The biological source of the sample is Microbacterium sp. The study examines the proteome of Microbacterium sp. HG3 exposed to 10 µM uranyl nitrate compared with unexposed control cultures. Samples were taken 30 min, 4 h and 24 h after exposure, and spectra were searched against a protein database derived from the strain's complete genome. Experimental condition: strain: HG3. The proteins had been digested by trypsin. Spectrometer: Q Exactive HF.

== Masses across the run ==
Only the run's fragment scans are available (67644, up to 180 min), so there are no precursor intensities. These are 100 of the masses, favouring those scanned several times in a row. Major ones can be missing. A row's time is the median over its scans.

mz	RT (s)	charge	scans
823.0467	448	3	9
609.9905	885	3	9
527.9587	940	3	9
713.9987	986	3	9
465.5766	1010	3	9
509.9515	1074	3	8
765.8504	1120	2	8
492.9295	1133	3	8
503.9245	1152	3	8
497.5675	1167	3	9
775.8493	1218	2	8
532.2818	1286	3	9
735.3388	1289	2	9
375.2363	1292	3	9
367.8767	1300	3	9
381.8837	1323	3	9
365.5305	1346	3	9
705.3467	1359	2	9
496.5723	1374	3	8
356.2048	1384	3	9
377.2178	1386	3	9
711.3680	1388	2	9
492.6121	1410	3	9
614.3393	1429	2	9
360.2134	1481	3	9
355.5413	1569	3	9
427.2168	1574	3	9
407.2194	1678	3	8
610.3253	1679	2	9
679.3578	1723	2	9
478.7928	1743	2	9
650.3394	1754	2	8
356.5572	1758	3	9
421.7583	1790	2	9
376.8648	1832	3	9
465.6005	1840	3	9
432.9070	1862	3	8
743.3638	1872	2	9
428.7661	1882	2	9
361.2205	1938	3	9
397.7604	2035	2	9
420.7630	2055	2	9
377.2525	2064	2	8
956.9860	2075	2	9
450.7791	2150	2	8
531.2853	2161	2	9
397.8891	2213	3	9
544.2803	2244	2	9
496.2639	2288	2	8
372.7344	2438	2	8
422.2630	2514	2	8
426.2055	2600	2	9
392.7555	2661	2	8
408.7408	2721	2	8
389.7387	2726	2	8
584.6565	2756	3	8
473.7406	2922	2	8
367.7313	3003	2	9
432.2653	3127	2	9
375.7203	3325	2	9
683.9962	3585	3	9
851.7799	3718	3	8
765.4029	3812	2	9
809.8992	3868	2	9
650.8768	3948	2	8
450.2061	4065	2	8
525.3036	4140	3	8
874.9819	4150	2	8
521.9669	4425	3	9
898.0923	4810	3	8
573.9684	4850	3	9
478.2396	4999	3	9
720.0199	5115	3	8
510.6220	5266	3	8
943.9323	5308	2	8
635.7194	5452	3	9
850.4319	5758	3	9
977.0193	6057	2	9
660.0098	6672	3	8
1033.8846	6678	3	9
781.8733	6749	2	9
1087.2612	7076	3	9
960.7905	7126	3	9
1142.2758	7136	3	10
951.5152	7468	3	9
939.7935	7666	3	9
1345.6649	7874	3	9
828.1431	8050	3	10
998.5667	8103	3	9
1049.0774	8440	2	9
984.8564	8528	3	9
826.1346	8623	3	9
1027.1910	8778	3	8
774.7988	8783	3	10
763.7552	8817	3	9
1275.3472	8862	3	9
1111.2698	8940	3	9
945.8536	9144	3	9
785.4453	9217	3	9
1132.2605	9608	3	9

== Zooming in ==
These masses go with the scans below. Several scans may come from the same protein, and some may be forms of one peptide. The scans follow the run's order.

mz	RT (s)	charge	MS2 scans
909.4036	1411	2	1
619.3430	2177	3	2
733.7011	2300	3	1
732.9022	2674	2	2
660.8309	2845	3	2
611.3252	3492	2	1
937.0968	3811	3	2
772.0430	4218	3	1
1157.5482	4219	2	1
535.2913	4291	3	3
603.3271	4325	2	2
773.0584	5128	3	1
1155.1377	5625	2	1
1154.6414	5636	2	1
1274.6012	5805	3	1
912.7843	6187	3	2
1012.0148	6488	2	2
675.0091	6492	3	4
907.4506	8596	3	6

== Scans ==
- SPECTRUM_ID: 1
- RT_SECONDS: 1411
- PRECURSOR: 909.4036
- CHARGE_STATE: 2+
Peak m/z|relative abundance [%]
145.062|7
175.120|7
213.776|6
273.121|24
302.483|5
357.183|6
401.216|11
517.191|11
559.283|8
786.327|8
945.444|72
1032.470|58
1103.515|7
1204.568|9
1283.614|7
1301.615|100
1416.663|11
Proposed sequence: SGQEDPTASPSAMGTPER (confidence 99%)
Assigned peaks: y1 +R 175.120; y3 +PE 401.216; y5 +GT 559.283; y9 945.444; y10 +S 1032.470; y11 +A 1103.515; y12 +T 1204.568; y13 +P 1301.615; y14 +D 1416.663; b2 +SG 145.062; b3 +Q 273.121; b5 +ED 517.191; b8 +PTA 786.327; y13-H2O 1283.614

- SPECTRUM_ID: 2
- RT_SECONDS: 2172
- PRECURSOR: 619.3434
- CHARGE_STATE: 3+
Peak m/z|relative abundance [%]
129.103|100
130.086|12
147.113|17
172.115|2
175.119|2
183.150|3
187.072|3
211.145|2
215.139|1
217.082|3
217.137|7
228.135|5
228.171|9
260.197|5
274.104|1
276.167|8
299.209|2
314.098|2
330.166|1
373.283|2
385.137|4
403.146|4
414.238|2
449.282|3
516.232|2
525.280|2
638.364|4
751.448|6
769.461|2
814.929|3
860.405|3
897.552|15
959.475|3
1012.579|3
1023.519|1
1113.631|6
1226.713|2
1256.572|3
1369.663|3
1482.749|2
Proposed sequence: VKADSEITDPARAELLK (confidence 99%)
Assigned peaks: y1 +K 147.113; y2 +L 260.197; y3 +L 373.283; y8 897.552; y8²⁺ 449.282; y9 +D 1012.579; y10 +T 1113.631; y11 +I 1226.713; y15²⁺ 814.929; b2 +VK 228.171; b3 +A 299.209; b4 +D 414.238; b9 959.475; y1-H2O 129.103; y1-NH3 130.086; b2-NH3 211.145; ADS internal 274.104; SEI internal 330.166; ADSE internal 403.146; PARAE internal 525.280; PARAEL internal 638.364

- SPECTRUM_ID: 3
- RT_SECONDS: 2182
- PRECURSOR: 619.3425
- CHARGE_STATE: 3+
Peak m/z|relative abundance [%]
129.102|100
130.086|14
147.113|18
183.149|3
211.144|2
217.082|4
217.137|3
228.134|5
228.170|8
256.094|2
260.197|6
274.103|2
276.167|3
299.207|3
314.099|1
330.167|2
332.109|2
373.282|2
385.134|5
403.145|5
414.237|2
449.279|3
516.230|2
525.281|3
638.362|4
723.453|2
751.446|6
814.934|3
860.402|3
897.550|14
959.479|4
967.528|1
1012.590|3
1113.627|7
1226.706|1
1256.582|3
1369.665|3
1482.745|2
The same precursor as scan 2 and at about the same time. Recurring here: that scan's y2, y3, y8, y8²⁺, y9, y10, y11 and y15²⁺.
Proposed sequence: VKADSEITDPARAELLK (confidence 99%)
Assigned peaks: y1 +K 147.113; y2 +L 260.197; y3 +L 373.282; y8 897.550; y8²⁺ 449.279; y9 +D 1012.590; y10 +T 1113.627; y11 +I 1226.706; y15²⁺ 814.934; b2 +VK 228.170; b3 +A 299.207; b4 +D 414.237; b9 959.479; y1-H2O 129.102; y1-NH3 130.086; b2-NH3 211.144; ADS-H2O internal 256.094; ADS internal 274.103; DSE-H2O internal 314.099; SEI internal 330.167; DSE internal 332.109; ADSE internal 403.145; PARAE internal 525.281; PARAEL internal 638.362

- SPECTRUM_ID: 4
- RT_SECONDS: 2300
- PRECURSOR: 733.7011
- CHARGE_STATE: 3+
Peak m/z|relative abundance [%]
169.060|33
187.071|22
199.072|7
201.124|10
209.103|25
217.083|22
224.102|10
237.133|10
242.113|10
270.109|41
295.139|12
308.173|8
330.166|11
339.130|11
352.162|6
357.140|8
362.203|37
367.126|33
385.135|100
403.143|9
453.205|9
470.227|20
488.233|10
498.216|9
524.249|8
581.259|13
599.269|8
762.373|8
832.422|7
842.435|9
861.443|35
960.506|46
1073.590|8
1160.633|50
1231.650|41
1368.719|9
Proposed sequence: EGTDLTDVHASIVVERDSQK (confidence 99%)
Assigned peaks: y3 +SQK 362.203; y6 +ERD 762.373; y7 +V 861.443; y8 +V 960.506; y9 +I 1073.590; y10 +S 1160.633; y11 +A 1231.650; y12 +H 1368.719; y15²⁺ +TDV 842.435; b2 +EG 187.071; b4 +TD 403.143; b2-H2O 169.060; b3-H2O 270.109; b4-H2O 385.135; b5-H2O 498.216; b6-H2O 599.269; TD-H2O internal 199.072; SI internal 201.124; HA internal 209.103; TD internal 217.083; VH internal 237.133; VHA internal 308.173; TDL internal 330.166; DVH internal 352.162; TDVH internal 453.205

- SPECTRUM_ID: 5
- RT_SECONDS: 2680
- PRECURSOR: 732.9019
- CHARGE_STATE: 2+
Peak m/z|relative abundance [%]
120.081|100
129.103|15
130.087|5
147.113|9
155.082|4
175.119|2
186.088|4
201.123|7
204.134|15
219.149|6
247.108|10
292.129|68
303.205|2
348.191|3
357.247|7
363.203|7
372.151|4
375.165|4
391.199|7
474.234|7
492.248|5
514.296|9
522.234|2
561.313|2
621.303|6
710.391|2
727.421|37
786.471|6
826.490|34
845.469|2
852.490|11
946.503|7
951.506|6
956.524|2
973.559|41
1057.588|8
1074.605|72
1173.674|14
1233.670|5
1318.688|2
Proposed sequence: SGFVTFVGRPNVGK (confidence 99%)
Assigned peaks: y1 +K 147.113; y2 +G 204.134; y3 +V 303.205; y5 +PN 514.296; y7 +GR 727.421; y8 +V 826.490; y9 +F 973.559; y10 +T 1074.605; y11 +V 1173.674; b3 +SGF 292.129; b4 +V 391.199; b5 +T 492.248; b9 951.506; b13 1318.688; y1-H2O 129.103; y1-NH3 130.087; y7-NH3 710.391; y9-NH3 956.524; y10-NH3 1057.588; b5-H2O 474.234; b6-H2O 621.303; a4 363.203; VT internal 201.123; FVT internal 348.191; immonium F 120.081

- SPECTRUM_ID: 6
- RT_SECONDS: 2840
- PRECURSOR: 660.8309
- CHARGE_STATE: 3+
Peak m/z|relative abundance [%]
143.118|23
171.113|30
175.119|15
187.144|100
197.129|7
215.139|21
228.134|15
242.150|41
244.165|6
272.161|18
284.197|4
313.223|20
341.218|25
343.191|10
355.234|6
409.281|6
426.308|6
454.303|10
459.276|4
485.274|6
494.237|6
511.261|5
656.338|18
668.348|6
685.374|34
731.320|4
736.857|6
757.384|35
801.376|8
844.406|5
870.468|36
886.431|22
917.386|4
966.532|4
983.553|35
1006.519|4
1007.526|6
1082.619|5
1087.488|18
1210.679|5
Proposed sequence: unknown

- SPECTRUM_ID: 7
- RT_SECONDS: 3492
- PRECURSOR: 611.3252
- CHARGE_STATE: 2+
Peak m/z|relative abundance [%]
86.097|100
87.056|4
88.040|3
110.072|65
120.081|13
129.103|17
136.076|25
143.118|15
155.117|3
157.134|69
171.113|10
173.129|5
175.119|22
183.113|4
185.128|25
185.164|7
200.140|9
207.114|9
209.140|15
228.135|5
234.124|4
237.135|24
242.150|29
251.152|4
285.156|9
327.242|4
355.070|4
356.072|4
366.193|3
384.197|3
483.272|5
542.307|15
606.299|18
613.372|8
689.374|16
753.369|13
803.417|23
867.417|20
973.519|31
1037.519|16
Proposed sequence: AIGLNFGQVM[+15.9949]R (confidence 99%)
Assigned peaks: y1 +R 175.119; y5 606.299; y6 +F 753.369; y7 +N 867.417; y9 +GL 1037.519; b2 +AI 185.128; b3 +G 242.150; y5-CH4SO 542.307; y6-CH4SO 689.374; y7-CH4SO 803.417; y9-CH4SO 973.519; a2 157.134; IG-CO internal 143.118; IG internal 171.113; LN-CO internal 200.140; LN internal 228.135; GLN internal 285.156; immonium L/I 86.097; immonium N 87.056; immonium F 120.081

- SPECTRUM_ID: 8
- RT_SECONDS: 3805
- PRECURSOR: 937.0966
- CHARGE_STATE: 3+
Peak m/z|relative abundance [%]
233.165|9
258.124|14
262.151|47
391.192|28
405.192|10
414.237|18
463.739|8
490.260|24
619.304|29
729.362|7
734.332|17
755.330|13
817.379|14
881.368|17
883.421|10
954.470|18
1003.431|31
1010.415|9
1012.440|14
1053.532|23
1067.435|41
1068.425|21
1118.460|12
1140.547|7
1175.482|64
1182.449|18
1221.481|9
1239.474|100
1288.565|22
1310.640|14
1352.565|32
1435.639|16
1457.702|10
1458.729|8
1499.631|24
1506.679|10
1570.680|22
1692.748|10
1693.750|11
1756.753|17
Proposed sequence: GIKDTSQSHVWAFLGDGEM[+15.9949]DEVESR (confidence 99%)
Assigned peaks: y2 +SR 262.151; y3 +E 391.192; y4 +V 490.260; y5 +E 619.304; y6 +D 734.332; y7 +M[+15.9949] 881.368; y8 +E 1010.415; y9 +G 1067.435; y10 +D 1182.449; y11 +G 1239.474; y12 +L 1352.565; y13 +F 1499.631; y14 +A 1570.680; y15 +W 1756.753; b4 414.237; b9 954.470; b10 +V 1053.532; b12 +WA 1310.640; b13 +F 1457.702; b13²⁺ 729.362; y9-CH4SO 1003.431; y10-CH4SO 1118.460; y11-CH4SO 1175.482; y11-H2O 1221.481; y12-CH4SO 1288.565; y13-CH4SO 1435.639; y14-CH4SO 1506.679; y15-CH4SO 1692.748; WA internal 258.124; WAF internal 405.192; y15-CH4SO 13C 1693.750

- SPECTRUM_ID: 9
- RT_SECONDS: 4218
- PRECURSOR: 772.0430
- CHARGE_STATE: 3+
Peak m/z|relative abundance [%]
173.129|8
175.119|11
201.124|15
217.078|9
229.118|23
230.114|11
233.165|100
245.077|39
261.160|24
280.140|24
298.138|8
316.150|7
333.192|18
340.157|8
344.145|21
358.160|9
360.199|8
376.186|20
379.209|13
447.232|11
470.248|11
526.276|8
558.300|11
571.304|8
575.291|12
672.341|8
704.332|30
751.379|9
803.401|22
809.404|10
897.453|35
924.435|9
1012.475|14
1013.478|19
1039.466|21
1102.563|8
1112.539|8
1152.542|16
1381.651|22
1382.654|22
Proposed sequence: FLDEVESITQIDDTHTHWK (confidence 90%)
Assigned peaks: y2 +WK 333.192; y3 +H 470.248; y4 +T 571.304; y6 +TH 809.404; y7 +D 924.435; y8 +D 1039.466; y9 +I 1152.542; y11 +TQ 1381.651; b2 +FL 261.160; b3 +D 376.186; a2 233.165; VES-H2O internal 298.138; VES internal 316.150; DEV internal 344.145; LDE internal 358.160; y11 13C 1382.654

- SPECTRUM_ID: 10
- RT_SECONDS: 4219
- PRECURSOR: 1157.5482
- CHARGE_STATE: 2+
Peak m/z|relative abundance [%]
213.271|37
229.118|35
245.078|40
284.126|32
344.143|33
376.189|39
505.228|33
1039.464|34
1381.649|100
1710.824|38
Same neutral mass as scan 9, in a different charge state and at about the same time. Recurring here: that scan's b3, y8 and y11.
Proposed sequence: FLDEVESITQIDDTHTHWK (confidence 90%)
Assigned peaks: y8 1039.464; y11 +TQI 1381.649; y14 +ESI 1710.824; b3 +FLD 376.189; b4 +E 505.228; LD internal 229.118; DE internal 245.078

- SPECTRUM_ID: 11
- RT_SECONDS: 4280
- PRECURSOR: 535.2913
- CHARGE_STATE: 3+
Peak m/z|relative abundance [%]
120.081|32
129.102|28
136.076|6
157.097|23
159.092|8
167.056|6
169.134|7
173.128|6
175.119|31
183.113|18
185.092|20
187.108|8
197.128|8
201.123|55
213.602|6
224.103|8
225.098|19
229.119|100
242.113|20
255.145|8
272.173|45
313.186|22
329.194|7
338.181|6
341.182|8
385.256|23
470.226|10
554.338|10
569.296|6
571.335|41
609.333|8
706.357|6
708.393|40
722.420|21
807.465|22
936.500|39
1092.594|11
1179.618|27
Proposed sequence: IDVPSGVEVHWLPR (confidence 99%)
Assigned peaks: y1 +R 175.119; y2 +P 272.173; y3 +L 385.256; y4 +W 571.335; y5 +H 708.393; y6 +V 807.465; y7 +E 936.500; y9 +GV 1092.594; y10 +S 1179.618; b2 +ID 229.119; b6 569.296; y2-NH3 255.145; a2 201.123; GV-CO internal 129.102; GV internal 157.097; VP-CO internal 169.134; PS internal 185.092; VP internal 197.128; PSG-H2O internal 224.103; PSG internal 242.113; VPSG internal 341.182; PSGVE internal 470.226; immonium W 159.092

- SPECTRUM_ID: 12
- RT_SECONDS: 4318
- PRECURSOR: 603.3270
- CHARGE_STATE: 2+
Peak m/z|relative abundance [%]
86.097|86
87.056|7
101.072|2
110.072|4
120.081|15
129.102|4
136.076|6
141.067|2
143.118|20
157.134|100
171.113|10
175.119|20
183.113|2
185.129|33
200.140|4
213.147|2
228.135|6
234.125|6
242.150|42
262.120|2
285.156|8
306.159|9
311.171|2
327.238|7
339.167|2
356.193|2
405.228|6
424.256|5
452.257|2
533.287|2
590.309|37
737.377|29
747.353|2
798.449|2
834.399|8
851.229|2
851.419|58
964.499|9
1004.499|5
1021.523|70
Relative to scan 7, this peptide measures about 16.00 Da lighter. Recurring here: scan 7's b2, b3 and y1. Moved by the same mass: that scan's y5 to 590.309, y6 to 737.377, y7 to 851.419, y9 to 1021.523.
Proposed sequence: AIGLNFGQVMR (confidence 99%)
Assigned peaks: y1 +R 175.119; y2 +M 306.159; y3 +V 405.228; y4 +Q 533.287; y5 +G 590.309; y6 +F 737.377; y7 +N 851.419; y8 +L 964.499; y9 +G 1021.523; b2 +AI 185.129; b3 +G 242.150; y7-NH3 834.399; y9-NH3 1004.499; a2 157.134; IG-CO internal 143.118; IG internal 171.113; LN-CO internal 200.140; LN internal 228.135; NF-CO internal 234.125; NF internal 262.120; GLN internal 285.156; immonium L/I 86.097; immonium N 87.056; immonium Q 101.072; immonium F 120.081

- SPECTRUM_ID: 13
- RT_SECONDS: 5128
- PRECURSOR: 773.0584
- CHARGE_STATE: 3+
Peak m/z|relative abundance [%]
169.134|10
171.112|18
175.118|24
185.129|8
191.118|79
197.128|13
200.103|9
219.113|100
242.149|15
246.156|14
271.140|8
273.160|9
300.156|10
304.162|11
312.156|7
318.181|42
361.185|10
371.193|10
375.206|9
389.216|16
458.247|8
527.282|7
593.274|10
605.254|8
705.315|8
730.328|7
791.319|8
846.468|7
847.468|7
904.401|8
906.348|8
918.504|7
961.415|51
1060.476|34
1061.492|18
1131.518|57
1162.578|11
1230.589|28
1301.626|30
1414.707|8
Proposed sequence: AFVAATGVDALAVAVGSSHAMTDR (confidence 99%)
Assigned peaks: y1 +R 175.118; y5 593.274; y6 +H 730.328; y8 +SS 904.401; y9 +G 961.415; y10 +V 1060.476; y11 +A 1131.518; y12 +V 1230.589; y13 +A 1301.626; y14 +L 1414.707; b2 +AF 219.113; b3 +V 318.181; b4 +A 389.216; a2 191.118; VA internal 171.112; AL internal 185.129; VAA internal 242.149; DAL internal 300.156; DALA internal 371.193

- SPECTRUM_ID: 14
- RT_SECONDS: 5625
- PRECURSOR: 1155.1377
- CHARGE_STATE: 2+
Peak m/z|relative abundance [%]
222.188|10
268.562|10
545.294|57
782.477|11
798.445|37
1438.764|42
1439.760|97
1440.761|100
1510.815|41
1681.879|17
Proposed sequence: IVVGTSAGLAPEIMGLGPVPATEK isolated at M+2 (confidence 60%) or something else (confidence 40%)
Assigned peaks: y5 545.294; y8 +GPV 798.445; y14 1438.764; y14 13C 1439.760; y14 13C2 1440.761

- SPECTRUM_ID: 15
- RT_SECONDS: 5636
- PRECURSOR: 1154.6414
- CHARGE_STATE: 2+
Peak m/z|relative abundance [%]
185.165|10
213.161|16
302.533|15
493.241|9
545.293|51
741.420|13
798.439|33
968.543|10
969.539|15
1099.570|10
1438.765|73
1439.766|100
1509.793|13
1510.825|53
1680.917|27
Proposed sequence: IVVGTSAGLAPEIMGLGPVPATEK isolated at M+1 (confidence 90%)
Assigned peaks: y5 545.293; y7 +PV 741.420; y8 +G 798.439; y10 +GL 968.543; y11 +M 1099.570; y14 +PEI 1438.765; y15 +A 1509.793; b2 +IV 213.161; a2 185.165; y10 13C 969.539; y14 13C 1439.766

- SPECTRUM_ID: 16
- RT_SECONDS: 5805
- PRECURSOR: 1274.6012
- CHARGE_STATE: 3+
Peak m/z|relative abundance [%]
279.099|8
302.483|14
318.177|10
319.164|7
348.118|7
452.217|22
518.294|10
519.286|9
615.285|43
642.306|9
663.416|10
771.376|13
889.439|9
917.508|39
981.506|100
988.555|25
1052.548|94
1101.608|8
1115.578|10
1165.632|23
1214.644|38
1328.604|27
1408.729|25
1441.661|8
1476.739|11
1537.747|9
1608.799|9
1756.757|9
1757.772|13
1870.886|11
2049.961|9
Proposed sequence: LTLVHVSSDYVFDGTNDDAYAEGDAIAPLGVYGM[+15.9949]TK isolated at M+1 (confidence 80%) or LTLVHVSSDYVFDGTN[+0.9840]DDAYAEGDAIAPLGVYGM[+15.9949]TK (confidence 10%)
Assigned peaks (top candidate): y4 452.217; y5 +Y 615.285; y7 +GV 771.376; y9 +PL 981.506; y10 +A 1052.548; y11 +I 1165.632; y14 +GDA 1408.729; y15 +E 1537.747; y16 +A 1608.799; b6 663.416; b10 1115.578; b11 +V 1214.644; b13 +FD 1476.739; b19 2049.961; b25²⁺ 1328.604; y9-CH4SO 917.508; y10-CH4SO 988.555; DY internal 279.099

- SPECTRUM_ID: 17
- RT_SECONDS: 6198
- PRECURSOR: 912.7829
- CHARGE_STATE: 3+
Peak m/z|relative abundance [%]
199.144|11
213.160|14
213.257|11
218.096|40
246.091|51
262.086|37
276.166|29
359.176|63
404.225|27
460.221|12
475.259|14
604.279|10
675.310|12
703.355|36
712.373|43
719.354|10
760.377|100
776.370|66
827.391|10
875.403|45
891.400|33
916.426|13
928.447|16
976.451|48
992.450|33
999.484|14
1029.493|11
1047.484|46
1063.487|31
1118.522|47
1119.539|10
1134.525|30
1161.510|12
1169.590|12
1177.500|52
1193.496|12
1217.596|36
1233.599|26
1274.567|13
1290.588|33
Proposed sequence: none found
Several fragments fit a peptide of similar m/z: NMITGAAQM[+15.9949]DGAILVVAATDGPM[+15.9949]AQTR, 3+, precursor 912.45. Ions: b2 246.091; y2 276.166; b3 359.176; y3 404.225; b4 460.221; y4 475.259; y6 719.354; y7 776.370; y8 891.400; y9 992.450; y10 1063.487; y11 1134.525; b12 1177.500; b13 1290.588

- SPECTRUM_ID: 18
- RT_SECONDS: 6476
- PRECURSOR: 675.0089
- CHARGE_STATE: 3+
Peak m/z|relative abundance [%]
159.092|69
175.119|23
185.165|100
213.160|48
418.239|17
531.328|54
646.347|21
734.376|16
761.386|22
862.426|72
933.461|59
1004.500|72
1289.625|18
Proposed sequence: IVSAYEAWVAATDDLATAR (confidence 99%)
Assigned peaks: y1 +R 175.119; y4 +ATA 418.239; y5 +L 531.328; y6 +D 646.347; y7 +D 761.386; y8 +T 862.426; y9 +A 933.461; y10 +A 1004.500; y12 +WV 1289.625; b2 +IV 213.160; b7 734.376; a2 185.165; immonium W 159.092

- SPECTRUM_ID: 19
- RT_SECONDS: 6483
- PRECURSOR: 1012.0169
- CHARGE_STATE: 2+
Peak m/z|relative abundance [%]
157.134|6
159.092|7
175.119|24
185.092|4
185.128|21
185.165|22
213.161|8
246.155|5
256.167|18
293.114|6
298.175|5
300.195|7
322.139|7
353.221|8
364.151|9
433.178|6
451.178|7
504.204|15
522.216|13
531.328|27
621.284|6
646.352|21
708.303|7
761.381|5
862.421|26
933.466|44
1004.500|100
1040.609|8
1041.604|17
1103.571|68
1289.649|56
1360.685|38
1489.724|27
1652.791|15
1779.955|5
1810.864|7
Same neutral mass as scan 18, in a different charge state and at about the same time. The peaks in common include scan 18's y1, y5, y6, y7, y8, y9, y10 and y12.
Proposed sequence: IVSAYEAWVAATDDLATAR (confidence 90%)
Assigned peaks: y1 +R 175.119; y2 +A 246.155; y5 +LAT 531.328; y6 +D 646.352; y7 +D 761.381; y8 +T 862.421; y9 +A 933.466; y10 +A 1004.500; y11 +V 1103.571; y12 +W 1289.649; y13 +A 1360.685; y14 +E 1489.724; y15 +Y 1652.791; y17 +SA 1810.864; b2 +IV 213.161; b3 +S 300.195; b4-H2O 353.221; a2 185.165; LA-CO internal 157.134; LA internal 185.128; YE internal 293.114; SAY internal 322.139; AYE internal 364.151; immonium W 159.092

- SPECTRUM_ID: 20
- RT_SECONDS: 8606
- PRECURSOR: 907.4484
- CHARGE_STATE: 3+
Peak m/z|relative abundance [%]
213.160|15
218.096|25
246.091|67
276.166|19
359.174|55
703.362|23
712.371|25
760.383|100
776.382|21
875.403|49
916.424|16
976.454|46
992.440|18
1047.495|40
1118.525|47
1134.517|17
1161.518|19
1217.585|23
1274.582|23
Proposed sequence: no peptide assigned
Several fragments fit a peptide of similar m/z: NMITGAAQM[+15.9949]DGAILVVAATDGPMAQTR, 3+, precursor 907.11. Ions: b2 246.091; y2 276.166; b3 359.174; y7 760.383; y8 875.403; y9 976.454; y10 1047.495; y11 1118.525

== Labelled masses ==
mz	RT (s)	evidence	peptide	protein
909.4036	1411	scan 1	SGQEDPTASPSAMGTPER	-
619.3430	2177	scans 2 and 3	VKADSEITDPARAELLK	-
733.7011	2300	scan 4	EGTDLTDVHASIVVERDSQK	era
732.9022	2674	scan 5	SGFVTFVGRPNVGK	era
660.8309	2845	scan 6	no label	-
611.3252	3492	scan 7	AIGLNFGQVM[+15.9949]R	Amino acid ABC transporter permease (A0ACD4B9R8)
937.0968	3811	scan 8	GIKDTSQSHVWAFLGDGEM[+15.9949]DEVESR	-
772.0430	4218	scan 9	FLDEVESITQIDDTHTHWK	-
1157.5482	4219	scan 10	FLDEVESITQIDDTHTHWK	-
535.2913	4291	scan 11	IDVPSGVEVHWLPR	-
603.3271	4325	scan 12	AIGLNFGQVMR	Amino acid ABC transporter permease (A0ACD4B9R8)
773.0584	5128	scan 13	AFVAATGVDALAVAVGSSHAMTDR	Class II fructose-bisphosphate aldolase (A0ACD4B6E3)
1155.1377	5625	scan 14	IVVGTSAGLAPEIMGLGPVPATEK isolated at M+2 (uncertain)	-
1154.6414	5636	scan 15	IVVGTSAGLAPEIMGLGPVPATEK isolated at M+1	-
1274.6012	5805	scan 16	LTLVHVSSDYVFDGTNDDAYAEGDAIAPLGVYGM[+15.9949]TK isolated at M+1 (uncertain)	-
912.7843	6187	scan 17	no label	-
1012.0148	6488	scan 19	IVSAYEAWVAATDDLATAR	-
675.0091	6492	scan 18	IVSAYEAWVAATDDLATAR	-
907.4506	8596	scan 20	no label	-

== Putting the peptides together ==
- Scans 4 and 5: 2 peptides of GTPase Era (era, A0AAD4A0A9, Microbacterium maritypicum). These scans cover residues 13-26 and 231-250 of its 304 residues.